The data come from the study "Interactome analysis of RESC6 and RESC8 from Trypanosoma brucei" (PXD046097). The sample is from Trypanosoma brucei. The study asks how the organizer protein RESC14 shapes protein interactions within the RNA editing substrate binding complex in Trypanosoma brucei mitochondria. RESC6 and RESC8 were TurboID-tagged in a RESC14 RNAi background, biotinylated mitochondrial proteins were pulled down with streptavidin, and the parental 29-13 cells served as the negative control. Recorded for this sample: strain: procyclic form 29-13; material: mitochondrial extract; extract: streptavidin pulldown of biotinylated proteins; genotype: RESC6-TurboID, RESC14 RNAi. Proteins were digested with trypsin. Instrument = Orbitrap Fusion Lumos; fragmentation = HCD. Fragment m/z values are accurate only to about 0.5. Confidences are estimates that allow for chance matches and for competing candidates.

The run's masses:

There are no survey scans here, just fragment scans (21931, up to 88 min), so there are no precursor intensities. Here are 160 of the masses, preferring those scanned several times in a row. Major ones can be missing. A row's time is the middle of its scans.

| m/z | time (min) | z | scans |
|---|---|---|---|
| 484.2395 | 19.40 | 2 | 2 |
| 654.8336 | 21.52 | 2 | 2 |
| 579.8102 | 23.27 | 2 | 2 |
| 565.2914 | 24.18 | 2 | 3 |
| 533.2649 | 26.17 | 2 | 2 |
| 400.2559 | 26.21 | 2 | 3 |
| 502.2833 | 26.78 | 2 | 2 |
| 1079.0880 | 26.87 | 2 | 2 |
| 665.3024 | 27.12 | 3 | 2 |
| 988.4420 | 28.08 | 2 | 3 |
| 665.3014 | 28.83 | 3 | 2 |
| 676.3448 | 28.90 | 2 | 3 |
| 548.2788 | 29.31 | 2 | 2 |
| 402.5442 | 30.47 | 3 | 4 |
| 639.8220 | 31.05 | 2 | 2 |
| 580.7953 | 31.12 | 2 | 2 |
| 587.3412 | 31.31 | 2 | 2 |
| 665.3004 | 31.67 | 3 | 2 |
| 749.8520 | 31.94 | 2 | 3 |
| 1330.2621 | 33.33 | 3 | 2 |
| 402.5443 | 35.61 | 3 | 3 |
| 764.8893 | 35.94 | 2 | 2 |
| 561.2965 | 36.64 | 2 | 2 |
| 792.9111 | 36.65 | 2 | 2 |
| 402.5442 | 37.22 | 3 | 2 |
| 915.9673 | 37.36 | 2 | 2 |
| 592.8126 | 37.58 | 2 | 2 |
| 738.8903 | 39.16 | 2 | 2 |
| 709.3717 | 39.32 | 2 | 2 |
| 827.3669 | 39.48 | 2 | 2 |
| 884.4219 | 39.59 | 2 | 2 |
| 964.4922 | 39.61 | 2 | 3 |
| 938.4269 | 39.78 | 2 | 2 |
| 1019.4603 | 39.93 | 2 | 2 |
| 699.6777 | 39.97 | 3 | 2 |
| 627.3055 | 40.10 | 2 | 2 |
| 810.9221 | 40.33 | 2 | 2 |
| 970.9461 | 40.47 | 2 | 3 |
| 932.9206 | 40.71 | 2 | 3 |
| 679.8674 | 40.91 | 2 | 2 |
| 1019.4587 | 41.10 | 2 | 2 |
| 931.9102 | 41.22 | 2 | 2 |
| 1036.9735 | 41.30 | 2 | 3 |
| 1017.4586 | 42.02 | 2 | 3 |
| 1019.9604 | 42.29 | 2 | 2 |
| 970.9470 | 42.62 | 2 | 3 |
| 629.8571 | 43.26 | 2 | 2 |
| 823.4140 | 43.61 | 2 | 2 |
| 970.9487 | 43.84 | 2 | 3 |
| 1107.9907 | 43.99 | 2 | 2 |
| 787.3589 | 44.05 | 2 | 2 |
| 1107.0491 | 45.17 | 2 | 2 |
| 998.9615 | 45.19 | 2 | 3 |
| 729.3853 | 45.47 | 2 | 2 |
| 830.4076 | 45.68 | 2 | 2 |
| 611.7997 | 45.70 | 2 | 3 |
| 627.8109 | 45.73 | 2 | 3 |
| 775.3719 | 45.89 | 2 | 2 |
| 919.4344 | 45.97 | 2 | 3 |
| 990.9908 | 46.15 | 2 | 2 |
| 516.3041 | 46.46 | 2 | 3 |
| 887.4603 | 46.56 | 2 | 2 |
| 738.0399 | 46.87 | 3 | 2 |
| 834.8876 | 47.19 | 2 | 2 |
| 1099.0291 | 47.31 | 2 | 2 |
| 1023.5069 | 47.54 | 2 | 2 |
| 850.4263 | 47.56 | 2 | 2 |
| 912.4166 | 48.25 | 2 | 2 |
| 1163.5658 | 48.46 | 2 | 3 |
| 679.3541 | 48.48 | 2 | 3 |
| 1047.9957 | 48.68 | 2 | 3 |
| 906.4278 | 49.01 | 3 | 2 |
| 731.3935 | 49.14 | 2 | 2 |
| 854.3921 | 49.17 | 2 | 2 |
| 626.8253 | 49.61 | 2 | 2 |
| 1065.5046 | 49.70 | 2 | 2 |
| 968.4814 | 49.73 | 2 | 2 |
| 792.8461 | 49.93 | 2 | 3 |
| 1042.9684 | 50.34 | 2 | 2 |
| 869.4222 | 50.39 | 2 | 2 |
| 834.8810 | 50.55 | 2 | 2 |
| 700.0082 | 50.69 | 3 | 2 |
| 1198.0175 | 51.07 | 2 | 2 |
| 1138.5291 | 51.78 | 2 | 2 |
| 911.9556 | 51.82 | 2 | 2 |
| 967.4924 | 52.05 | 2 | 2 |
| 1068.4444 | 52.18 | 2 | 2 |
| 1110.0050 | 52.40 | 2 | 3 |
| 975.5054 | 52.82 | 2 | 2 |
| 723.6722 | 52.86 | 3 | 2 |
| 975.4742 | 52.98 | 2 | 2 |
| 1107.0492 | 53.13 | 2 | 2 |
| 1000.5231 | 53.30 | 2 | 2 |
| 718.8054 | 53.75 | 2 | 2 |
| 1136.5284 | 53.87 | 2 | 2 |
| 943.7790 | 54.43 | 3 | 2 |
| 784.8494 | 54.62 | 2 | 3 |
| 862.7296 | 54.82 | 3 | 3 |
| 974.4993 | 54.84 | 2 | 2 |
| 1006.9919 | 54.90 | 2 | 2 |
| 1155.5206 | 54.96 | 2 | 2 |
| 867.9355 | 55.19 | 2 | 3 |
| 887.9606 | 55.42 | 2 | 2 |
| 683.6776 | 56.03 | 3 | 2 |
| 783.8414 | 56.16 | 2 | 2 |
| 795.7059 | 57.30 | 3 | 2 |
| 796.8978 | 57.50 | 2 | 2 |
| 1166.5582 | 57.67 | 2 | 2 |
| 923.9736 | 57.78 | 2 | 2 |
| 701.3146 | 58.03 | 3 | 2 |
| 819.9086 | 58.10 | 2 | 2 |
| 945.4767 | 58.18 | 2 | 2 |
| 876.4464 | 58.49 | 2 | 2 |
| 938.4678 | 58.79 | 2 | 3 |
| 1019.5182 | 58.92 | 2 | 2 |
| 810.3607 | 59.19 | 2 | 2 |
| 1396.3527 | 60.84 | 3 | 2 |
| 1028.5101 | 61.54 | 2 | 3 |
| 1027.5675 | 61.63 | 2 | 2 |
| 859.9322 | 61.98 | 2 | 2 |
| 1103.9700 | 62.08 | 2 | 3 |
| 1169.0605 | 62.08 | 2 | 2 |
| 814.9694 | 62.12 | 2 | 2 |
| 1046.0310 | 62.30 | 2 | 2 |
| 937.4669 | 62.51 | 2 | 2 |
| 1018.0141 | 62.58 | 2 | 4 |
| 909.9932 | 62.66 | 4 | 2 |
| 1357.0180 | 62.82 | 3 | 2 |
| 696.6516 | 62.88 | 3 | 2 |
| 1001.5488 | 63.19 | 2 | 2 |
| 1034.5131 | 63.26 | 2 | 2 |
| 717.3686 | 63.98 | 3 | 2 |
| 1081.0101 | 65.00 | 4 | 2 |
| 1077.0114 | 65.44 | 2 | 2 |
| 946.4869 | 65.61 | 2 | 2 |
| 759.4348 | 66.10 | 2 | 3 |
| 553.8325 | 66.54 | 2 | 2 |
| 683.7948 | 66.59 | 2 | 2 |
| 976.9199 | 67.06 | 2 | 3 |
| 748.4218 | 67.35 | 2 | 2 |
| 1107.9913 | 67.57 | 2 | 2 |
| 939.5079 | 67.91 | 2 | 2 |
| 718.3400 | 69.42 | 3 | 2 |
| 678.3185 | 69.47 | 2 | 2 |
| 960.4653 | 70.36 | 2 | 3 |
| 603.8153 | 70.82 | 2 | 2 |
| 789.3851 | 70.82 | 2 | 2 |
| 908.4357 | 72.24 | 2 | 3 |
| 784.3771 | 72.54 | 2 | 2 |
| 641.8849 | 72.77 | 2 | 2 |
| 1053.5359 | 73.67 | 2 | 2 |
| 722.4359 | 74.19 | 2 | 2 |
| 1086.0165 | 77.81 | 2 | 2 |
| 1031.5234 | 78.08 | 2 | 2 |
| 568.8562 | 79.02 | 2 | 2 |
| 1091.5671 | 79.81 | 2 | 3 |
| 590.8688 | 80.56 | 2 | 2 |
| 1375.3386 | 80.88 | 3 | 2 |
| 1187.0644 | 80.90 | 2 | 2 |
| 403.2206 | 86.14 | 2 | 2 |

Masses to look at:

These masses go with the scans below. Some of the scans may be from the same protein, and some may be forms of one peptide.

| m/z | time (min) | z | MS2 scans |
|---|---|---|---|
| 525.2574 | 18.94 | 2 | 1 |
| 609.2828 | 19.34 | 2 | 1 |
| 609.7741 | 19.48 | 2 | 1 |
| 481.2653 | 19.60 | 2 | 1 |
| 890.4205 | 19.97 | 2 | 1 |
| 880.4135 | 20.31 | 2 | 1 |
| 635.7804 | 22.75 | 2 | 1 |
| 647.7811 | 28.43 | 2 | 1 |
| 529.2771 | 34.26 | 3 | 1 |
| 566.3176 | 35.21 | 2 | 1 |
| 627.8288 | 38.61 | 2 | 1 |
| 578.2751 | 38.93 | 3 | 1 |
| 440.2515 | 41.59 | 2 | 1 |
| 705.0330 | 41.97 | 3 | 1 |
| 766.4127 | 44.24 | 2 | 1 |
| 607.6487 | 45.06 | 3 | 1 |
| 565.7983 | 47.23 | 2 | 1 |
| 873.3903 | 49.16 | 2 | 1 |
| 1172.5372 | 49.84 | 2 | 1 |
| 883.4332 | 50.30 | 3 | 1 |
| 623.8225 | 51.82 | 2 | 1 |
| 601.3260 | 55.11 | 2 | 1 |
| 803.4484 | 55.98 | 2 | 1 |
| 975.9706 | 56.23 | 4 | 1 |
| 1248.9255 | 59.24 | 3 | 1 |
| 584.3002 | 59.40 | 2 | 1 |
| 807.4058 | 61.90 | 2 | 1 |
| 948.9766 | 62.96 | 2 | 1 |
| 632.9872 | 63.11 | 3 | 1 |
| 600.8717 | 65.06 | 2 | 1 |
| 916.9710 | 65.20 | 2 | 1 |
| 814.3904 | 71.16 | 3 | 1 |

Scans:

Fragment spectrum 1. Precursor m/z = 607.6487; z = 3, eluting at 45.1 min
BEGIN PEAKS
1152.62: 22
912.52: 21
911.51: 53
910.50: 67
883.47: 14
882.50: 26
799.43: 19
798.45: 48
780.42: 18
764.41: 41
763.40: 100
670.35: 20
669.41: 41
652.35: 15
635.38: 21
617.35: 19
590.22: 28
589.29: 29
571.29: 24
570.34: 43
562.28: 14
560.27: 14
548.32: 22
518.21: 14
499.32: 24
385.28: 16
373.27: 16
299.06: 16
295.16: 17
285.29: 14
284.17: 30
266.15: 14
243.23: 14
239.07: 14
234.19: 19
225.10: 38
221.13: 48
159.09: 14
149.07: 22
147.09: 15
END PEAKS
Annotated peaks:
147.09 → y1 +K
284.17 → y2 +H
499.32 → y4 +SQ
570.34 → y5 +A
669.41 → y6 +V
798.45 → y7 +E
385.28 → b3 +RVE
548.32 → b4 +Y
635.38 → b5 +S
763.40 → b6 +Q
910.50 → b7 +F
1152.62 → b9 +LE
652.35 → y6-NH3
780.42 → y7-H2O
617.35 → b5-H2O or b10-H2O²⁺
670.35 → y6 13C
764.41 → b6 13C
799.43 → y7 13C
Match: RVEYSQFLEVASQHK, probability 99%

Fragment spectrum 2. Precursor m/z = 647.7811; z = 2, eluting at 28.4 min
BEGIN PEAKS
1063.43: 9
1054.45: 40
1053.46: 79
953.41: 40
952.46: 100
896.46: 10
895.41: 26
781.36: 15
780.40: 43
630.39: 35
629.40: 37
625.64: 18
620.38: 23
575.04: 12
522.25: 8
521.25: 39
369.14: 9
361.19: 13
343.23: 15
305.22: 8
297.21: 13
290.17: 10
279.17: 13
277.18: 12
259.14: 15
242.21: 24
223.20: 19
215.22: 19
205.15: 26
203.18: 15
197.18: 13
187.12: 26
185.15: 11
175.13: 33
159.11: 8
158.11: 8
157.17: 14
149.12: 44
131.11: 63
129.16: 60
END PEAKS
Annotated peaks:
175.13 → y1 +R
290.17 → y2 +D
361.19 → y3 +A
521.25 → y4 +C[+57.0215]
620.38 → y5 +V
780.40 → y6 +C[+57.0215]
895.41 → y7 +D
952.46 → y8 +G
1053.46 → y9 +T
129.16 → b2 +GA
242.21 → b3 +L
343.23 → b4 +T
157.17 → y1-H2O
575.04 → y10-H2O²⁺
522.25 → y4 13C
781.36 → y6 13C
896.46 → y7 13C
953.41 → y8 13C
1054.45 → y9 13C
Match: GALTGDC[+57.0215]VC[+57.0215]ADR, probability 99%

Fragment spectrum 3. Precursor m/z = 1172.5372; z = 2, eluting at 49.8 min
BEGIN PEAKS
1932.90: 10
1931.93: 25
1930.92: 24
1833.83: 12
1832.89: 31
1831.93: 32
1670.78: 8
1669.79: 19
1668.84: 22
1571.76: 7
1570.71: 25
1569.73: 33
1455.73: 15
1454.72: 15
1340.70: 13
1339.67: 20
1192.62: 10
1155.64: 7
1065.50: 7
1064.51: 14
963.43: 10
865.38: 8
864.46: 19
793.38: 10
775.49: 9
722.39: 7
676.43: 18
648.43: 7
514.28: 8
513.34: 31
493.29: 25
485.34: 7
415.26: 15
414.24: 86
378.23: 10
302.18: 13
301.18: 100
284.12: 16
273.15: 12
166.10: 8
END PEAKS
Annotated peaks:
493.29 → y4
722.39 → y6 +ND
793.38 → y7 +A
864.46 → y8 +A
963.43 → y9 +V
1064.51 → y10 +T
1192.62 → y11 +Q
1339.67 → y12 +F
1454.72 → y13 +D
1569.73 → y14 +D
1668.84 → y15 +V
1831.93 → y16 +Y
1930.92 → y17 +V
301.18 → b2 +YH
414.24 → b3 +I
513.34 → b4 +V
676.43 → b5 +Y
775.49 → b6 +V
284.12 → b2-NH3
273.15 → a2
485.34 → a4
648.43 → a5
415.26 → b3 13C
514.28 → b4 13C
865.38 → y8 13C
1065.50 → y10 13C
1340.70 → y12 13C
1455.73 → y13 13C
1570.71 → y14 13C
1669.79 → y15 13C
1832.89 → y16 13C
1931.93 → y17 13C
Match: YHIVYVDDFQTVAANDSC[+57.0215]AR, probability 99%

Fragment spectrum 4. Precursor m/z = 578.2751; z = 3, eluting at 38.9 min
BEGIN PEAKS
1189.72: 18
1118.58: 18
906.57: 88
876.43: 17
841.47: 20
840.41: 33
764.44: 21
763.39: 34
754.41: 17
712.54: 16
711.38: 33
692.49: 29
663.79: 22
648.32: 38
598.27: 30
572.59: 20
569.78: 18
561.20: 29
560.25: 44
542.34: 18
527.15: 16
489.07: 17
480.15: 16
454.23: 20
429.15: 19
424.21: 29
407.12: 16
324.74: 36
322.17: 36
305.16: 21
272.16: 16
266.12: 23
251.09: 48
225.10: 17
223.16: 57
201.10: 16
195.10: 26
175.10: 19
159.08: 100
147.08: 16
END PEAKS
Annotated peaks:
147.08 → y1 +K
424.21 → y3 +NY
648.32 → y5 +SH
324.74 → y5²⁺
763.39 → y6 +D
876.43 → y7 +L
1118.58 → y9 +LE
560.25 → y9²⁺
1189.72 → y10 +A
663.79 → y11²⁺ +H
692.49 → y12²⁺ +G
407.12 → b3 +WYG
429.15 → b7²⁺
322.17 → a2
572.59 → p-H2O³⁺
159.08 → immonium W
764.44 → y6 13C
Match: WYGHALELDSHNYK, probability 99%

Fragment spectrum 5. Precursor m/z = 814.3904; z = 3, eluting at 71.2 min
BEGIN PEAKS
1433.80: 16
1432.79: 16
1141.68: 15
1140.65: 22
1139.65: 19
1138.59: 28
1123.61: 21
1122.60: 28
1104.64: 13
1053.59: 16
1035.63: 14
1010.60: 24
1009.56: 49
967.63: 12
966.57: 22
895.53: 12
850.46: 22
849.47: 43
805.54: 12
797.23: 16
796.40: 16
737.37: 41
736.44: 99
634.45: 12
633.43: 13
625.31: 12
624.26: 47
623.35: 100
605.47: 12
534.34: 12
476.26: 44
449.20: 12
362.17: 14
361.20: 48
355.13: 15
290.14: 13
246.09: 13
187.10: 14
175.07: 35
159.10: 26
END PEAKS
Annotated peaks:
175.07 → y1 +R
290.14 → y2 +D
361.20 → y3 +A
476.26 → y4 +D
623.35 → y5 +F
736.44 → y6 +L
849.47 → y7 +L
1009.56 → y8 +C[+57.0215]
1138.59 → y9 +E
187.10 → b2 +SV
534.34 → b5 +LPH
633.43 → b6 +V
895.53 → b8 +DF
966.57 → b9 +A
1053.59 → b10 +S
1140.65 → b11 +S
1432.79 → b13 +YE
1035.63 → b10-H2O
1122.60 → b11-H2O
159.10 → a2
605.47 → a6
362.17 → y3 13C
624.26 → y5 13C
737.37 → y6 13C
850.46 → y7 13C
967.63 → b9 13C
1010.60 → y8 13C
1123.61 → b11-H2O 13C
1139.65 → y9 13C
1141.68 → b11 13C
1433.80 → b13 13C
Match: SVLPHVDFASSYEC[+57.0215]LLFDADR, probability 99%

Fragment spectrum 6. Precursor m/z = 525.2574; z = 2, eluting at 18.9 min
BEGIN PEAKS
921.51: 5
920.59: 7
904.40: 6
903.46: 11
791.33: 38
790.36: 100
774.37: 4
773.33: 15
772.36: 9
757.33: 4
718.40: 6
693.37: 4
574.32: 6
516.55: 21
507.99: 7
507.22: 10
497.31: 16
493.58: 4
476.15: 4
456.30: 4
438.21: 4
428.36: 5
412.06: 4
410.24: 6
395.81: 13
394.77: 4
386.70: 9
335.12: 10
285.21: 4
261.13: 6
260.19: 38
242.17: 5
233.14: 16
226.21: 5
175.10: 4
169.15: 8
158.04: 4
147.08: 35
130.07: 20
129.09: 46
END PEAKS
Annotated peaks:
147.08 → y1 +K
260.19 → y2 +L
285.21 → b2 +QR
574.32 → b4 +C[+57.0215]E
790.36 → b6 +TD
395.81 → b6²⁺
903.46 → b7 +L
129.09 → y1-H2O
242.17 → y2-H2O
428.36 → b3-NH3
772.36 → b6-H2O
773.33 → b6-NH3
386.70 → b6-H2O²⁺
516.55 → p-H2O²⁺
774.37 → b6-NH3 13C
791.33 → b6 13C
Match: QRC[+57.0215]ETDLK, probability 99%

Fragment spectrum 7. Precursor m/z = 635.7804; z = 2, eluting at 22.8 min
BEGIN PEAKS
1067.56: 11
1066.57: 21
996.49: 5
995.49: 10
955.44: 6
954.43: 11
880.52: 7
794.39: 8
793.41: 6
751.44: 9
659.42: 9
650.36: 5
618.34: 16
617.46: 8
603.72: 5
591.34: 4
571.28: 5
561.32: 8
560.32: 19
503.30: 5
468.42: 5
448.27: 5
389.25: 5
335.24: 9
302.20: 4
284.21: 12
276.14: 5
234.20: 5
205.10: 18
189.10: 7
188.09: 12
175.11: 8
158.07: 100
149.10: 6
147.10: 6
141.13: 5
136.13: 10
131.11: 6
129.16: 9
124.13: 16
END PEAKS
Annotated peaks:
147.10 → y1 +K
234.20 → y2 +S
335.24 → y3 +T
448.27 → y4 +I
650.36 → y6 +SD
751.44 → y7 +T
880.52 → y8 +E
995.49 → y9 +D
1066.57 → y10 +A
205.10 → b2 +GM[+15.9949]
276.14 → b3 +A
129.16 → y1-H2O
188.09 → b2-NH3
996.49 → y9 13C
1067.56 → y10 13C
Match: GM[+15.9949]ADETSDITSK, probability 99%

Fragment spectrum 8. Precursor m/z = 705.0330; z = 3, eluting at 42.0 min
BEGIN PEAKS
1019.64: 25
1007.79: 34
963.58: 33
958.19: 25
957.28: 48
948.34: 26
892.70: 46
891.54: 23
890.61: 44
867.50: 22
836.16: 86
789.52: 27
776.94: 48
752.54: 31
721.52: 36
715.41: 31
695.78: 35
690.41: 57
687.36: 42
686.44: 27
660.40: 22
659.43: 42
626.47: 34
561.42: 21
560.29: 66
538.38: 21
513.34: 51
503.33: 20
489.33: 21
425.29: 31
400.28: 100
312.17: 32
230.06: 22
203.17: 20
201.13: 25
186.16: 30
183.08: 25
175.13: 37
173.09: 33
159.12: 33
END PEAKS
Annotated peaks:
175.13 → y1 +R
425.29 → y3 +HI
538.38 → y4 +L
752.54 → y6 +TI
867.50 → y7 +D
721.52 → y12²⁺
836.16 → y14²⁺ +TQ
892.70 → y15²⁺ +L
957.28 → y16²⁺ +E
1007.79 → y17²⁺ +T
201.13 → b2 +VT
183.08 → b2-H2O
312.17 → b3-H2O
173.09 → a2
948.34 → y16-H2O²⁺ or y16-NH3²⁺
Match: VTELTQSDDEKDTILHIR, probability 99%

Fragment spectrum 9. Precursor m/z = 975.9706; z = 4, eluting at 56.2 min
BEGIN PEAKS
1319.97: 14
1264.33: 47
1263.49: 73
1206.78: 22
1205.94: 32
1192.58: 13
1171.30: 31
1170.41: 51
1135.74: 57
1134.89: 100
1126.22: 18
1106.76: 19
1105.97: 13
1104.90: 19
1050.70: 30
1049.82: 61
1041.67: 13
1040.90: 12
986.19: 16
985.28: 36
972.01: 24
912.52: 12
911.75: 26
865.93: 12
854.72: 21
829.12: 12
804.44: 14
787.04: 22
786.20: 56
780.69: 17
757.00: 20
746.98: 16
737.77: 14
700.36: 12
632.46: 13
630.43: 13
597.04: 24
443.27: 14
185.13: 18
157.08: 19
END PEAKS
Annotated peaks:
630.43 → y10²⁺
786.20 → y13²⁺ +PVD
854.72 → y14²⁺ +H
911.75 → y15²⁺ +N
985.28 → y16²⁺ +F
1049.82 → y17²⁺ +E
1134.89 → y19²⁺ +GI
757.00 → y19³⁺
1170.41 → y20²⁺ +A
780.69 → y20³⁺
1205.94 → y21²⁺ +A
1319.97 → y23²⁺ +LD
1104.90 → y29³⁺
185.13 → b2 +AL
443.27 → b4 +EE
1192.58 → b10
597.04 → b10²⁺
632.46 → b11²⁺ +A
157.08 → a2 or y1-H2O
700.36 → b6-H2O or y17³⁺
1263.49 → b11 or y22²⁺
Match: ALEEFKESEEALDAAGIEFNHPVDENNEEVLTRR, probability 99%

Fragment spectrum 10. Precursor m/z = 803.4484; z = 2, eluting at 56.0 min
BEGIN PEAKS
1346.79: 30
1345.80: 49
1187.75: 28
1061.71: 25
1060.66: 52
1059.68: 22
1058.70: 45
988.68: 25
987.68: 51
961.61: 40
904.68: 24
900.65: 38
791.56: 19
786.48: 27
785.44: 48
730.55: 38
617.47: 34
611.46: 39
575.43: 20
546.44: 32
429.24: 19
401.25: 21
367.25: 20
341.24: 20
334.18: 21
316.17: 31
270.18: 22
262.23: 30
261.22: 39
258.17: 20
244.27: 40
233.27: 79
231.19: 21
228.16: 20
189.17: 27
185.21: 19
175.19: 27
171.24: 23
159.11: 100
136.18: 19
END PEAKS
Annotated peaks:
546.44 → y5
617.47 → y6 +A
730.55 → y7 +L
900.65 → y9 +GI
987.68 → y10 +S
1058.70 → y11 +A
1187.75 → y12 +E
1345.80 → y14 +GT
261.22 → b2 +FL
1060.66 → b11
401.25 → b4-H2O
233.27 → a2
988.68 → y10 13C
1059.68 → y11 13C
1061.71 → b11 13C
Match: FLGTEASGILASQALK, probability 99%

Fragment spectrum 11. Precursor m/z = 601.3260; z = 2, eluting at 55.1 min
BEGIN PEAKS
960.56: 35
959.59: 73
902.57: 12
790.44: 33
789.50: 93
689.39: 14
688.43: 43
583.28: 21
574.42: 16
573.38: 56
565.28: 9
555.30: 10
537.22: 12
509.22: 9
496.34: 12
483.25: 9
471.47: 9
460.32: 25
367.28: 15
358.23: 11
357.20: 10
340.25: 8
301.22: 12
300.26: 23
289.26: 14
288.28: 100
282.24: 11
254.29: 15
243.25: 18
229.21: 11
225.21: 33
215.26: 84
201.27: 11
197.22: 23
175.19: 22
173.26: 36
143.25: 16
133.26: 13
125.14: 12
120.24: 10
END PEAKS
Annotated peaks:
175.19 → y1 +R
288.28 → y2 +I
460.32 → y4 +GD
573.38 → y5 +L
688.43 → y6 +D
789.50 → y7 +T
902.57 → y8 +L
959.59 → y9 +G
243.25 → b2 +EL
300.26 → b3 +G
471.47 → y9-H2O²⁺
225.21 → b2-H2O
282.24 → b3-H2O
496.34 → b5-H2O
215.26 → a2
574.42 → y5 13C
689.39 → y6 13C
790.44 → y7 13C
960.56 → y9 13C
Match: ELGLTDLGDIR, probability 99%

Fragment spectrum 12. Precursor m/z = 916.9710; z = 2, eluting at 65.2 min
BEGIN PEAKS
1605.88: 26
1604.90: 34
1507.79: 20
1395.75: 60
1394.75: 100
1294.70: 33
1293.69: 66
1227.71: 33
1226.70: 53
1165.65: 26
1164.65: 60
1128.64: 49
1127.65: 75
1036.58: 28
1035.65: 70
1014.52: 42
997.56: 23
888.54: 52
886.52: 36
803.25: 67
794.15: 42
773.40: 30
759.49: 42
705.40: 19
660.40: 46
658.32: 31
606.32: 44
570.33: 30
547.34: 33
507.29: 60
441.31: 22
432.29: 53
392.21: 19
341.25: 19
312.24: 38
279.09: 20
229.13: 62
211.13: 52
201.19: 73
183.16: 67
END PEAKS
Annotated peaks:
432.29 → y4
547.34 → y5 +D
660.40 → y6 +I
759.49 → y7 +V
888.54 → y8 +E
1035.65 → y9 +F
1164.65 → y10 +E
1293.69 → y11 +E
1394.75 → y12 +T
1507.79 → y13 +L
1604.90 → y14 +P
803.25 → y14²⁺
229.13 → b2 +EV
211.13 → b2-H2O
201.19 → a2
1036.58 → y9 13C
1165.65 → y10 13C
1294.70 → y11 13C
1395.75 → y12 13C
1605.88 → y14 13C
Match: EVPLTEEFEVIDTGVR, probability 99%

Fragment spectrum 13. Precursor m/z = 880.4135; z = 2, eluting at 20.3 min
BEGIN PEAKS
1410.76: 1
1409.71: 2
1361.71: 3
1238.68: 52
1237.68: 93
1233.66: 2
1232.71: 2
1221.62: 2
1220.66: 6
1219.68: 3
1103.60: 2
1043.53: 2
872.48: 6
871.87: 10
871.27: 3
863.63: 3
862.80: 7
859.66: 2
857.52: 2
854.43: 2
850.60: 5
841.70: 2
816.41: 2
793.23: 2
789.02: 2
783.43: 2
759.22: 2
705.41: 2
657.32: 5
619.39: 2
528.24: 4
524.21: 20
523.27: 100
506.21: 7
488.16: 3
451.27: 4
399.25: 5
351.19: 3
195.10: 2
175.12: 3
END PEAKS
Annotated peaks:
175.12 → y1 +R
399.25 → y3 +HS
528.24 → y4 +E
657.32 → y5 +E
1043.53 → y9
1237.68 → y11 +PP
1409.71 → y13 +GD
195.10 → b2 +GH
351.19 → b3 +R
523.27 → b5 +GD
1103.60 → b11
1232.71 → b12 +E
1361.71 → b13 +E
1219.68 → y11-H2O
1220.66 → y11-NH3
506.21 → b5-NH3
524.21 → b5 13C
1221.62 → y11-NH3 13C
1233.66 → b12 13C
1238.68 → y11 13C
1410.76 → y13 13C
Match: GHRGDPPSVAEEEHSR, probability 99%

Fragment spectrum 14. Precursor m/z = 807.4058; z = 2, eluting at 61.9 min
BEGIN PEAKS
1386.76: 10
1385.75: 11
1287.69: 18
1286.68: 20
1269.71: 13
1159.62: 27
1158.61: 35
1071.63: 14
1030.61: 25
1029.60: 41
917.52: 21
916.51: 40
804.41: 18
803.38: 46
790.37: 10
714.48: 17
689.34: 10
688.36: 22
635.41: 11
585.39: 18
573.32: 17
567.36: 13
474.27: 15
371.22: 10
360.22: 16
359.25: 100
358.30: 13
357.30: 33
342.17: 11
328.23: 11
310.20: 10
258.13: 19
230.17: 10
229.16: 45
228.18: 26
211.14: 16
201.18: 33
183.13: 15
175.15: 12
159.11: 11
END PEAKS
Annotated peaks:
175.15 → y1 +R
359.25 → y3 +PS
474.27 → y4 +D
573.32 → y5 +V
688.36 → y6 +D
803.38 → y7 +D
916.51 → y8 +L
1029.60 → y9 +L
1158.61 → y10 +E
1286.68 → y11 +Q
1385.75 → y12 +V
229.16 → b2 +EV
328.23 → b3 +V
585.39 → b5 +QE
342.17 → y3-NH3
1269.71 → y11-NH3
211.14 → b2-H2O
310.20 → b3-H2O
567.36 → b5-H2O
201.18 → a2
360.22 → y3 13C
689.34 → y6 13C
804.41 → y7 13C
917.52 → y8 13C
1030.61 → y9 13C
1159.62 → y10 13C
1287.69 → y11 13C
1386.76 → y12 13C
Match: EVVQELLDDVDPSR, probability 99%

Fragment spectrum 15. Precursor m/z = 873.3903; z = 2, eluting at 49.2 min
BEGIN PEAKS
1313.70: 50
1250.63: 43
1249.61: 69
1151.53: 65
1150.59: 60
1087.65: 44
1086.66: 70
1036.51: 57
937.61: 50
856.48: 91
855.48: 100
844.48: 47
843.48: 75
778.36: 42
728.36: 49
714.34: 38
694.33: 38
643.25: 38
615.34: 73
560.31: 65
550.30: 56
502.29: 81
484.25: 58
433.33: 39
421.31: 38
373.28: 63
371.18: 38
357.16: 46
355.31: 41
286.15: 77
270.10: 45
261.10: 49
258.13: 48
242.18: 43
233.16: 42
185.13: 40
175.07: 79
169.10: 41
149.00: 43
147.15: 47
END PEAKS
Annotated peaks:
175.07 → y1 +R
421.31 → y3 +VM[+15.9949]
550.30 → y4 +E
778.36 → y6 +EV
1036.51 → y8 +EE
1150.59 → y9 +N
1313.70 → y10 +Y
286.15 → b3 +GDL
433.33 → b4 +F
258.13 → a3
Match: GDLFYNEEEVEVM[+15.9949]R, probability 99%

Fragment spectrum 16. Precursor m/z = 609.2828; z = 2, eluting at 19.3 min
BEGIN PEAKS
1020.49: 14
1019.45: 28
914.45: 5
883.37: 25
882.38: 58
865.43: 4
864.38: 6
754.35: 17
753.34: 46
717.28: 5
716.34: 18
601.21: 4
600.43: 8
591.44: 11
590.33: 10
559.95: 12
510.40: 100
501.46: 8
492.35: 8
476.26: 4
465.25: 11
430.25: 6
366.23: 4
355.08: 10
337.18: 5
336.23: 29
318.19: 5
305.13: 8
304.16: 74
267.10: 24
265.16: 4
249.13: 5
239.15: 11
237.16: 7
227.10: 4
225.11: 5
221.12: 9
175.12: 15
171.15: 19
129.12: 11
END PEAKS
Annotated peaks:
175.12 → y1 +R
304.16 → y2 +E
476.26 → y4 +GD
590.33 → y5 +N
753.34 → y6 +Y
882.38 → y7 +E
1019.45 → y8 +H
510.40 → y8²⁺
559.95 → y9²⁺ +V
336.23 → b3 +VVH
465.25 → b4 +E
914.45 → b8
864.38 → y7-H2O
318.19 → b3-H2O
171.15 → a2
754.35 → y6 13C
883.37 → y7 13C
1020.49 → y8 13C
Match: VVHEYNGDER, probability 99%

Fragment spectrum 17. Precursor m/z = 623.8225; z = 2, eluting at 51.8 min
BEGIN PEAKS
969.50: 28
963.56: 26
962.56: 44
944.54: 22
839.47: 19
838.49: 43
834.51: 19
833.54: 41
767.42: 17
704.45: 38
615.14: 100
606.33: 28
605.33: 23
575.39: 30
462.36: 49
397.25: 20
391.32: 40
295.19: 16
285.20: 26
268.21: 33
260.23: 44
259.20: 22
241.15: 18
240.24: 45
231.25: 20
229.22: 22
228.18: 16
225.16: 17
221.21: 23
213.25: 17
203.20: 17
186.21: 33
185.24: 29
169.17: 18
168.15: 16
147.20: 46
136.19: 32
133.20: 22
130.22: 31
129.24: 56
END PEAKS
Annotated peaks:
147.20 → y1 +K
260.23 → y2 +L
391.32 → y3 +M
462.36 → y4 +A
575.39 → y5 +L
704.45 → y6 +E
833.54 → y7 +E
962.56 → y8 +E
186.21 → b2 +QG
285.20 → b3 +V
129.24 → y1-H2O
944.54 → y8-H2O
168.15 → b2-H2O
169.17 → b2-NH3
268.21 → b3-NH3
397.25 → b4-NH3
767.42 → b7-H2O
838.49 → b8-H2O
969.50 → b9-H2O
615.14 → p-H2O²⁺
834.51 → y7 13C
963.56 → y8 13C
Match: QGVEEELAMLK, probability 99%

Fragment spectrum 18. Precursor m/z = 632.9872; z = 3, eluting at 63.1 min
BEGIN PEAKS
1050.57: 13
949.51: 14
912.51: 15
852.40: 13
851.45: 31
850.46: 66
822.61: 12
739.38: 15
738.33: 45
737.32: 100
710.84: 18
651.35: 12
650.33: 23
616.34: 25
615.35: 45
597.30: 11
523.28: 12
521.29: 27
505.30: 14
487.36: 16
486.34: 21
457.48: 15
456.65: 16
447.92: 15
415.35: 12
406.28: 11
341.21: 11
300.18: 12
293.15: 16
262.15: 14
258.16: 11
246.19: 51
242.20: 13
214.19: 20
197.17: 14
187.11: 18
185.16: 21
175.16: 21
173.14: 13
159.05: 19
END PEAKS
Annotated peaks:
175.16 → y1 +R
246.19 → y2 +A
521.29 → y4 +C[+57.0215]D
650.33 → y5 +E
737.32 → y6 +S
850.46 → y7 +L
949.51 → y8 +V
1050.57 → y9 +T
242.20 → b2 +QI
341.21 → b3 +V
486.34 → b4-H2O
214.19 → a2
615.35 → b5-H2O or b11-H2O²⁺
651.35 → y5 13C
738.33 → y6 13C
851.45 → y7 13C
Match: QIVYELTTVLSEC[+57.0215]DAR, probability 99%

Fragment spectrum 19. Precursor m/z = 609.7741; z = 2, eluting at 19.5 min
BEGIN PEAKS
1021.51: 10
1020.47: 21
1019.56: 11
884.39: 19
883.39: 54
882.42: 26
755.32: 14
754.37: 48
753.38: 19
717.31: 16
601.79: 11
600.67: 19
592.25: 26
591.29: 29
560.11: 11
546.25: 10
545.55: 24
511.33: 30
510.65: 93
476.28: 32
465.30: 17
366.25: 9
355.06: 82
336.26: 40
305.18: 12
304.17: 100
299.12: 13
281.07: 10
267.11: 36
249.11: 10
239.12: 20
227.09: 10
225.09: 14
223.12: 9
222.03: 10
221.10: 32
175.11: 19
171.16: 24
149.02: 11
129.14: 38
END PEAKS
Against scan 16, the neutral mass is about 0.98 Da heavier. The peaks in common include scan 16's b3, b4, y1, y2, y4 and y8²⁺.
Annotated peaks:
175.11 → y1 +R
304.17 → y2 +E
476.28 → y4 +GD
591.29 → y5 +N[+0.9840]
754.37 → y6 +Y
883.39 → y7 +E
1020.47 → y8 +H
510.65 → y8²⁺
336.26 → b3 +VVH
465.30 → b4 +E
171.16 → a2
600.67 → p-H2O²⁺
755.32 → y6 13C
884.39 → y7 13C
1021.51 → y8 13C
Match: VVHEYN[+0.9840]GDER, probability 98%

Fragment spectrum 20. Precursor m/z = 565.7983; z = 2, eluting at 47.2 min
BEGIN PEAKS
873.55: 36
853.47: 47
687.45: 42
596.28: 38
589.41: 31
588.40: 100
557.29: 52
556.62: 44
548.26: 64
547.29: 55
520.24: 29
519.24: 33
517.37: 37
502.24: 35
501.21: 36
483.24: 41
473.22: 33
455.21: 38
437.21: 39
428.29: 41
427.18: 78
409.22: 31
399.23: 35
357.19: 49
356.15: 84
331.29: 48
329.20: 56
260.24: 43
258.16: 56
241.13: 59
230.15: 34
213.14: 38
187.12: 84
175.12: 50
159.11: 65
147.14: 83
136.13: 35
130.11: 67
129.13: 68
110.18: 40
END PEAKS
Annotated peaks:
147.14 → y1 +K
260.24 → y2 +I
331.29 → y3 +A
517.37 → y4 +W
588.40 → y5 +A
687.45 → y6 +V
873.55 → y8 +DA
258.16 → b2 +QE
129.13 → y1-H2O
241.13 → b2-NH3
356.15 → b3-NH3
427.18 → b4-NH3
596.28 → b6-H2O
853.47 → b8-H2O
230.15 → a2
556.62 → p-H2O²⁺
159.11 → immonium W
589.41 → y5 13C
Match: QEDAVAWAIK, probability 99%

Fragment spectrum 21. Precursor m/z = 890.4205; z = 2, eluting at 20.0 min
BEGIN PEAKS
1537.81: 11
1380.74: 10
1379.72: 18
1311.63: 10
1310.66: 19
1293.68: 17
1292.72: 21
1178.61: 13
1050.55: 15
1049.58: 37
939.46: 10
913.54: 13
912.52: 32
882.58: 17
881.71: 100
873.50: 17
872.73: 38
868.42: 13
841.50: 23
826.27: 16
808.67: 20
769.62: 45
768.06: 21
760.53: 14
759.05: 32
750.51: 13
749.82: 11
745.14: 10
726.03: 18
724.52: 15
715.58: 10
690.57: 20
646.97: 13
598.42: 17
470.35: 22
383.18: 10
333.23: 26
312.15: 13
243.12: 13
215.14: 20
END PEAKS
Annotated peaks:
333.23 → y3 +SVK
470.35 → y4 +H
598.42 → y6 +GA
841.50 → y8 +NE
912.52 → y9 +A
1049.58 → y10 +H
1178.61 → y11 +E
1292.72 → y12 +N
1379.72 → y13 +S
690.57 → y13²⁺
726.03 → y14²⁺ +A
1537.81 → y15 +S
769.62 → y15²⁺
826.27 → y16²⁺ +L
243.12 → b2 +EL
868.42 → b8
939.46 → b9 +A
1310.66 → b13
724.52 → b14²⁺ +H
768.06 → b15²⁺ +S
760.53 → y15-H2O²⁺
312.15 → b3-H2O
383.18 → b4-H2O
759.05 → b15-H2O²⁺
215.14 → a2
646.97 → y12²⁺ or b13-H2O²⁺
881.71 → p-H2O²⁺
913.54 → y9 13C
1050.55 → y10 13C
1293.68 → y12 13C
1311.63 → b13 13C
1380.74 → y13 13C
Match: ELSASNEHANEGAHSVK, probability 99%

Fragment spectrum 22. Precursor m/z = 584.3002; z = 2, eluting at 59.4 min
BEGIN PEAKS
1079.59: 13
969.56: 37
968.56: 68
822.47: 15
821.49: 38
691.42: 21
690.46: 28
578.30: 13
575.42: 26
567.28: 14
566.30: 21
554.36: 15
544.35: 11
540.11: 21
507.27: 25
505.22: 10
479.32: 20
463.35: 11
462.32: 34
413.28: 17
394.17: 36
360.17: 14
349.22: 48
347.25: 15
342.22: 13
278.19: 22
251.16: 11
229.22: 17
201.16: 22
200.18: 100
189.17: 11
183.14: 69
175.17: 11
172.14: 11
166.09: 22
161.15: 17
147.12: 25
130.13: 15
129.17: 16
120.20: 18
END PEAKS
Annotated peaks:
147.12 → y1 +K
278.19 → y2 +M
349.22 → y3 +A
462.32 → y4 +I
575.42 → y5 +I
690.46 → y6 +D
821.49 → y7 +M
968.56 → y8 +F
200.18 → b2 +AQ
347.25 → b3 +F
129.17 → y1-H2O
1079.59 → y9-NH3
183.14 → b2-NH3
172.14 → a2
120.20 → immonium F
463.35 → y4 13C
822.47 → y7 13C
969.56 → y8 13C
Match: AQFMDIIAMK, probability 99%

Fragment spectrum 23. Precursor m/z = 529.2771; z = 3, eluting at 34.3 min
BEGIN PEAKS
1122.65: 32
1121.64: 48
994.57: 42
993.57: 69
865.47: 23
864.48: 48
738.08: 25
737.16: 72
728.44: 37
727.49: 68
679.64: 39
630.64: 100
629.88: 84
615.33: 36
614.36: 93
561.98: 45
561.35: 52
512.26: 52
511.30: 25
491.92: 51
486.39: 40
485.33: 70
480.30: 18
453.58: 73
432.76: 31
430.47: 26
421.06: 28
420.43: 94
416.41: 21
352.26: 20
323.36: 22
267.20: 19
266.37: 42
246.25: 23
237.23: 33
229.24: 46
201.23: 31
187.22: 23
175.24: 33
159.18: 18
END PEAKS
Annotated peaks:
175.24 → y1 +R
485.33 → y3 +YF
614.36 → y4 +E
727.49 → y5 +L
864.48 → y6 +H
432.76 → y6²⁺
993.57 → y7 +E
1121.64 → y8 +K
561.35 → y8²⁺
629.88 → y9²⁺ +H
420.43 → y9³⁺
679.64 → y10²⁺ +V
453.58 → y10³⁺
737.16 → y11²⁺ +D
491.92 → y11³⁺
229.24 → b2 +LD
430.47 → b7²⁺
201.23 → a2
615.33 → y4 13C
728.44 → y5 13C
865.47 → y6 13C
994.57 → y7 13C
1122.65 → y8 13C
Match: LDVHKEHLEYFR, probability 99%

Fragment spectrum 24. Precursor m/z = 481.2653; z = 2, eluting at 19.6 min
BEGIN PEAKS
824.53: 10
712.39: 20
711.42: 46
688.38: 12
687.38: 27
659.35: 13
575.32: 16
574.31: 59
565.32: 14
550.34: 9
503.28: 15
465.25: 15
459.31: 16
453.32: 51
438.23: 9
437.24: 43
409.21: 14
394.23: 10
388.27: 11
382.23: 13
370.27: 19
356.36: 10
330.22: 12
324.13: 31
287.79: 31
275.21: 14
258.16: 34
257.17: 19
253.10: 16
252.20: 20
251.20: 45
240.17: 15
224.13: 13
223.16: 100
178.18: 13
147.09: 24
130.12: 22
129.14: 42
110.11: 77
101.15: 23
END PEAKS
Annotated peaks:
147.09 → y1 +K
275.21 → y2 +Q
459.31 → y4 +AI
574.31 → y5 +D
711.42 → y6 +H
356.36 → y6²⁺
824.53 → y7 +I
251.20 → b2 +HI
503.28 → b4 +HD
687.38 → b6 +AI
129.14 → y1-H2O
257.17 → y2-H2O
258.16 → y2-NH3
223.16 → a2
659.35 → a6
287.79 → y5²⁺ or b5²⁺
370.27 → b3-H2O or y3-H2O
388.27 → b3 or y3
575.32 → y5 13C
688.38 → b6 13C
712.39 → y6 13C
Match: HIHDAIQK, probability 99%

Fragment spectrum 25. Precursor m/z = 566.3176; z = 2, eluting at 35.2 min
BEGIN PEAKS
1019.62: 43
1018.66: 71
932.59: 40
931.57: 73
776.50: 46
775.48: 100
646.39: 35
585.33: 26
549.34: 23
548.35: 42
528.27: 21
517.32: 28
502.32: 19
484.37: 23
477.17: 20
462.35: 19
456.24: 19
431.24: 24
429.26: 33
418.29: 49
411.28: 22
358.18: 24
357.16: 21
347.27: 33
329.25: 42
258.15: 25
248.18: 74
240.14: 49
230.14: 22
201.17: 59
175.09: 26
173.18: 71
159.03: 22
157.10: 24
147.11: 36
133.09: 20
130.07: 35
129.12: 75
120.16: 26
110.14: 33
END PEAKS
Annotated peaks:
147.11 → y1 +K
248.18 → y2 +T
347.27 → y3 +V
418.29 → y4 +A
517.32 → y5 +V
646.39 → y6 +E
775.48 → y7 +E
931.57 → y9 +GV
1018.66 → y10 +S
201.17 → b2 +LS
258.15 → b3 +G
357.16 → b4 +V
129.12 → y1-H2O
240.14 → b3-H2O
173.18 → a2
230.14 → a3 or y2-H2O
329.25 → a4 or y3-H2O
776.50 → y7 13C
932.59 → y9 13C
1019.62 → y10 13C
Match: LSGVEEVAVTK, probability 99%

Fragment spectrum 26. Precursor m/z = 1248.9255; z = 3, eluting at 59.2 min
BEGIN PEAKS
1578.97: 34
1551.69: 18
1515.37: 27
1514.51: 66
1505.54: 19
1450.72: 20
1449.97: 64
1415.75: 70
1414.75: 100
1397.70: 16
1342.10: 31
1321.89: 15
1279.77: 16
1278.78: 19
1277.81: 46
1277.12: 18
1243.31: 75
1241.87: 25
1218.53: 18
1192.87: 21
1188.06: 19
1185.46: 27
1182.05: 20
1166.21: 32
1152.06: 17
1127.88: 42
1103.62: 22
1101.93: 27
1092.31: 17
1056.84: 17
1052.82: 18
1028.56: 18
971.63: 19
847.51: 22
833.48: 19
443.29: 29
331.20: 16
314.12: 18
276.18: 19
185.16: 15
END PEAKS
Against scan 9, the neutral mass is about 156.10 Da lighter. The peaks in common include scan 9's b2 and b4. Moved by the same mass, divided by the ion's charge: scan 9's y15²⁺ to 833.48 (y14²⁺ here), y17²⁺ to 971.63 (y16²⁺ here), y19²⁺ to 1056.84 (y18²⁺ here), y20²⁺ to 1092.31 (y19²⁺ here), y21²⁺ to 1127.88 (y20²⁺ here).
Annotated peaks:
276.18 → y2 +TR
1103.62 → y9
1218.53 → y10 +D
1414.75 → y12 +PV
1551.69 → y13 +H
833.48 → y14²⁺ +N
971.63 → y16²⁺ +EF
1056.84 → y18²⁺ +GI
1092.31 → y19²⁺ +A
1127.88 → y20²⁺ +A
1185.46 → y21²⁺ +D
1241.87 → y22²⁺ +L
1277.12 → y23²⁺ +A
1342.10 → y24²⁺ +E
1449.97 → y26²⁺ +SE
1514.51 → y27²⁺ +E
1052.82 → y28³⁺ +K
1101.93 → y29³⁺ +F
185.16 → b2 +AL
314.12 → b3 +E
443.29 → b4 +E
847.51 → b7 +FKE
1166.21 → b21²⁺
1321.89 → b24²⁺ +PVD
1243.31 → p-H2O³⁺
1415.75 → y12 13C
Match: ALEEFKESEEALDAAGIEFNHPVDENNEEVLTR, probability 99%

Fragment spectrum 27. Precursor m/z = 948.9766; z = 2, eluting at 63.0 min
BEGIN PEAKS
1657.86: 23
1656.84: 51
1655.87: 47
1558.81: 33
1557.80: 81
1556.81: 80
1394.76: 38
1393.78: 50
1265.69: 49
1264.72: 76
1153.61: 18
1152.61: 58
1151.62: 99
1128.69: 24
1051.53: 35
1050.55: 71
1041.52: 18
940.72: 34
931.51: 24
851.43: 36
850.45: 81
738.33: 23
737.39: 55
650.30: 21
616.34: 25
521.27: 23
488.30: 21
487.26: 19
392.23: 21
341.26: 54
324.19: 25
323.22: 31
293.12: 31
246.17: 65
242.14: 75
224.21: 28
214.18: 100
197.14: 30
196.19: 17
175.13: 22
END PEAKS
The same neutral mass as scan 18, at another charge and at about the same time. Recurring here: that scan's b3, y1, y2, y4, y5, y6, y7 and y9.
Annotated peaks:
175.13 → y1 +R
246.17 → y2 +A
521.27 → y4 +C[+57.0215]D
650.30 → y5 +E
737.39 → y6 +S
850.45 → y7 +L
1050.55 → y9 +TV
1151.62 → y10 +T
1264.72 → y11 +L
1393.78 → y12 +E
1556.81 → y13 +Y
1655.87 → y14 +V
242.14 → b2 +QI
341.26 → b3 +V
224.21 → b2-H2O
323.22 → b3-H2O
487.26 → b4-NH3
616.34 → b5-NH3
214.18 → a2
931.51 → b8-NH3 or y8-H2O
738.33 → y6 13C
851.43 → y7 13C
1051.53 → y9 13C
1152.61 → y10 13C
1265.69 → y11 13C
1394.76 → y12 13C
1557.80 → y13 13C
1656.84 → y14 13C
Match: QIVYELTTVLSEC[+57.0215]DAR, probability 99%

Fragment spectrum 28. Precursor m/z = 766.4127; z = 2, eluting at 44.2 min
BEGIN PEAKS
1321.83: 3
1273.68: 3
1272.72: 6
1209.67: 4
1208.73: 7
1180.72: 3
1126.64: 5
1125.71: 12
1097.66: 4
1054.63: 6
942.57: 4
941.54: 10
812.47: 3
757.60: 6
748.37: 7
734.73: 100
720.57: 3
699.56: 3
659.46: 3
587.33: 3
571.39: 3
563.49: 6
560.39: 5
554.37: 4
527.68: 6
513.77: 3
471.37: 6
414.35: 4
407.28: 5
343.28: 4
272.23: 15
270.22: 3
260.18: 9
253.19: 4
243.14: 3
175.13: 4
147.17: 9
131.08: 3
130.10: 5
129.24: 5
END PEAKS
Annotated peaks:
147.17 → y1 +K
260.18 → y2 +L
407.28 → y3 +M[+15.9949]
720.57 → y6 +ELA
270.22 → b2 +LR
554.37 → b5 +QGV
812.47 → b7 +EE
941.54 → b8 +E
1054.63 → b9 +L
1125.71 → b10 +A
1272.72 → b11 +M[+15.9949]
129.24 → y1-H2O
243.14 → y2-NH3
253.19 → b2-NH3
1097.66 → a10
757.60 → p-H2O²⁺
942.57 → b8 13C
1126.64 → b10 13C
1273.68 → b11 13C
Match: LRQGVEEELAM[+15.9949]LK, probability 99%

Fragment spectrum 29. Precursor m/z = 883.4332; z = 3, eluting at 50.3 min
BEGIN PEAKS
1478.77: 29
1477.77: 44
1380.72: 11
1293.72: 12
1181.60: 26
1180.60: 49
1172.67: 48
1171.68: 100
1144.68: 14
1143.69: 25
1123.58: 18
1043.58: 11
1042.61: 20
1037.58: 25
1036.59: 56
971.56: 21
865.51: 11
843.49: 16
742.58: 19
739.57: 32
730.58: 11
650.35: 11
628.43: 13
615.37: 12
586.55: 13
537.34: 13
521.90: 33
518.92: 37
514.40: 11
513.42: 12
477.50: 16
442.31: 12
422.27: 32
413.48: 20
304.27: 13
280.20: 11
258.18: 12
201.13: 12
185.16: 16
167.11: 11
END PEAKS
Annotated peaks:
422.27 → y3 +FQK
537.34 → y4 +D
650.35 → y5 +L
1036.59 → y8 +PC[+57.0215]E
518.92 → y8²⁺
1123.58 → y9 +S
1180.60 → y10 +G
1293.72 → y11 +L
1380.72 → y12 +S
1477.77 → y13 +P
739.57 → y13²⁺
304.27 → b2 +RF
201.13 → b3²⁺ +P
628.43 → b5 +LN
742.58 → b6 +N
843.49 → b7 +T
971.56 → b8 +Q
1042.61 → b9 +A
521.90 → b9²⁺
1171.68 → b10 +E
586.55 → b10²⁺
730.58 → y13-H2O²⁺
1143.69 → a10
1037.58 → y8 13C
1043.58 → b9 13C
1172.67 → b10 13C
1181.60 → y10 13C
1478.77 → y13 13C
Match: RFPLNNTQAEPSLGSPC[+57.0215]ELDFQK, probability 99%

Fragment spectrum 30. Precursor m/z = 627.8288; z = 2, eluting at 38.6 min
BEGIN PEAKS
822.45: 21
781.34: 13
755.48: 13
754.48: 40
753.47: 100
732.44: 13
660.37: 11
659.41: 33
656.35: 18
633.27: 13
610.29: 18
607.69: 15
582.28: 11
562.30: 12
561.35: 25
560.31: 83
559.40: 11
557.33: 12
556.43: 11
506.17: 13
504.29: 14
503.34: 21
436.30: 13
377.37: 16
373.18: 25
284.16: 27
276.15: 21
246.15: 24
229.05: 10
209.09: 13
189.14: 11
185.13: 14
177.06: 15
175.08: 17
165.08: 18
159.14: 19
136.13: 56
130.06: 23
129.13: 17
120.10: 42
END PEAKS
Annotated peaks:
175.08 → y1 +R
276.15 → y2 +T
559.40 → y5 +PVS
656.35 → y6 +P
753.47 → y7 +P
377.37 → y7²⁺
209.09 → b2-H2O
582.28 → b5-NH3
120.10 → immonium F
754.48 → y7 13C
Match: EPFQPPPVSTR, probability 99%

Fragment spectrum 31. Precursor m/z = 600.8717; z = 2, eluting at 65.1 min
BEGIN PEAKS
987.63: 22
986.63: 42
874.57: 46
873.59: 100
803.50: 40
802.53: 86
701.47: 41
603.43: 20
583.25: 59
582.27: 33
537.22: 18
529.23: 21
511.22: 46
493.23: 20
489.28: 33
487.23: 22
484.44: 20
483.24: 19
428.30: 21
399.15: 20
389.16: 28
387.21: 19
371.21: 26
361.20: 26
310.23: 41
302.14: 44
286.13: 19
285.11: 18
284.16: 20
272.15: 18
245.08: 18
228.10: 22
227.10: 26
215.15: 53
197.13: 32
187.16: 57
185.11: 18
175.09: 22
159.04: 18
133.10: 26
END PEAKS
Annotated peaks:
175.09 → y1 +R
489.28 → y4 +SNI
302.14 → y5²⁺ +L
701.47 → y6 +V
802.53 → y7 +T
873.59 → y8 +A
986.63 → y9 +I
215.15 → b2 +LT
399.15 → b4 +IA
428.30 → y8-H2O²⁺
197.13 → b2-H2O
310.23 → b3-H2O
187.16 → a2
371.21 → a4
803.50 → y7 13C
874.57 → y8 13C
987.63 → y9 13C
Match: LTIATVLSNIR, probability 99%

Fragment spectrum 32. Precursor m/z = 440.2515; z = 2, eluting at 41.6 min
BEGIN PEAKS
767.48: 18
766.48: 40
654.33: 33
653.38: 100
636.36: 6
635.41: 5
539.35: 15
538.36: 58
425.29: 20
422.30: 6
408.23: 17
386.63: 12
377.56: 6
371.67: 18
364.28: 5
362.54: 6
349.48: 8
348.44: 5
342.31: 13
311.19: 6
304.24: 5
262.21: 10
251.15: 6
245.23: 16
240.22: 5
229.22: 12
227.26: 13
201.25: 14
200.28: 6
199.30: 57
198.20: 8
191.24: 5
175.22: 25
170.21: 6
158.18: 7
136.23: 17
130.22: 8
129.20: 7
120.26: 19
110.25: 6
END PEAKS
Annotated peaks:
175.22 → y1 +R
262.21 → y2 +S
425.29 → y3 +Y
538.36 → y4 +I
653.38 → y5 +D
766.48 → y6 +L
227.26 → b2 +IL
342.31 → b3 +D
158.18 → y1-NH3
245.23 → y2-NH3
408.23 → y3-NH3
635.41 → y5-H2O
636.36 → y5-NH3
199.30 → a2
136.23 → immonium Y
539.35 → y4 13C
654.33 → y5 13C
767.48 → y6 13C
Match: ILDIYSR, probability 99%

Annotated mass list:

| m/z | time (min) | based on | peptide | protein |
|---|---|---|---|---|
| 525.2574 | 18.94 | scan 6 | QRC[+57.0215]ETDLK | PFRC |
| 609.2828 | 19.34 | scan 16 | VVHEYNGDER | trCOIV |
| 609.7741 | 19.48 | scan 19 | VVHEYN[+0.9840]GDER | trCOIV |
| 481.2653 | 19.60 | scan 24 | HIHDAIQK | PFRC |
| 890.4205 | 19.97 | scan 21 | ELSASNEHANEGAHSVK | Uncharacterized protein (Q38F97) |
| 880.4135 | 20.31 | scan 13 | GHRGDPPSVAEEEHSR | Tb05.29K2.760 |
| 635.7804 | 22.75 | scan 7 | GM[+15.9949]ADETSDITSK | Tb05.29K2.760 |
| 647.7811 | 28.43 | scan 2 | GALTGDC[+57.0215]VC[+57.0215]ADR | Uncharacterized protein (Q38F97) |
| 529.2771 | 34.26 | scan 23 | LDVHKEHLEYFR | PFRC |
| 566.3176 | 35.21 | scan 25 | LSGVEEVAVTK | Uncharacterized protein (Q38F97) |
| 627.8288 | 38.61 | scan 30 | EPFQPPPVSTR | Tb05.29K2.760 |
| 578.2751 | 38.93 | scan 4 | WYGHALELDSHNYK | trCOIV |
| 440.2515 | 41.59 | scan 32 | ILDIYSR | trCOIV |
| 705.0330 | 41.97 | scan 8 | VTELTQSDDEKDTILHIR | Uncharacterized protein (Q380Y7) |
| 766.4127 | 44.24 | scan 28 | LRQGVEEELAM[+15.9949]LK | PFRC |
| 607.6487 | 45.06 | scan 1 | RVEYSQFLEVASQHK | PFRC |
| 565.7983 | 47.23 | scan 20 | QEDAVAWAIK | Tb05.29K2.760 |
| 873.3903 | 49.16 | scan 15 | GDLFYNEEEVEVM[+15.9949]R | Tb05.29K2.760 |
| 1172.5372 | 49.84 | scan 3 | YHIVYVDDFQTVAANDSC[+57.0215]AR | trCOIV |
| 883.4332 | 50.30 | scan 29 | RFPLNNTQAEPSLGSPC[+57.0215]ELDFQK | Uncharacterized protein (Q38F97) |
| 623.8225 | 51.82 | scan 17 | QGVEEELAMLK | PFRC |
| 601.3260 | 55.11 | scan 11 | ELGLTDLGDIR | Tb05.29K2.760 |
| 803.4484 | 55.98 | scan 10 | FLGTEASGILASQALK | Tb05.26K5.300 |
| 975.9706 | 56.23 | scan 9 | ALEEFKESEEALDAAGIEFNHPVDENNEEVLTRR | a variant or close relative of PFRC |
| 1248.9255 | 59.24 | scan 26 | ALEEFKESEEALDAAGIEFNHPVDENNEEVLTR | a variant or close relative of PFRC |
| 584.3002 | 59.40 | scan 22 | AQFMDIIAMK | PFRC |
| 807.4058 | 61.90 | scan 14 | EVVQELLDDVDPSR | trCOIV |
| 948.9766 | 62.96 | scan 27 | QIVYELTTVLSEC[+57.0215]DAR | Uncharacterized protein (Q38F97) |
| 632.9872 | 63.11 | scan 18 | QIVYELTTVLSEC[+57.0215]DAR | Uncharacterized protein (Q38F97) |
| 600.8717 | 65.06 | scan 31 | LTIATVLSNIR | Tb05.29K2.760 |
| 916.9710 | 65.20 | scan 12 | EVPLTEEFEVIDTGVR | Uncharacterized protein (Q380Y7) |
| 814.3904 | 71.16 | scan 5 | SVLPHVDFASSYEC[+57.0215]LLFDADR | trCOIV |

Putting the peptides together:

- Scans 1, 6, 9, 17, 22, 23, 24, 26 and 28: 9 peptides of 73 kDa paraflagellar rod protein (PFRC, Q26789) or of its close relatives.
- Scans 2, 18, 21, 25, 27 and 29: 5 peptides of Uncharacterized protein (Tb09.160.3050, Q38F97). These scans cover residues 45-79, 322-332 and 341-373 of its 431 residues.
- Scans 3, 4, 5, 14, 16, 19 and 32: 6 peptides of Cytochrome C oxidase subunit IV (PMID:12467979) (trCOIV, Q4GYG7). These scans cover residues 49-62, 86-106, 227-246, 275-288 and 310-326 of its 353 residues.
- Scans 7, 11, 13, 15, 20, 30 and 31: 7 peptides of Uncharacterized protein (Tb05.29K2.760, Q57VV7). These scans cover residues 42-64, 72-81, 241-256, 338-351, 442-452 and 465-475 of its 493 residues.
- Scans 8 and 12: 2 peptides of Uncharacterized protein (Tb11.01.8770, Q380Y7). These scans cover residues 368-385 and 772-787 of its 1004 residues.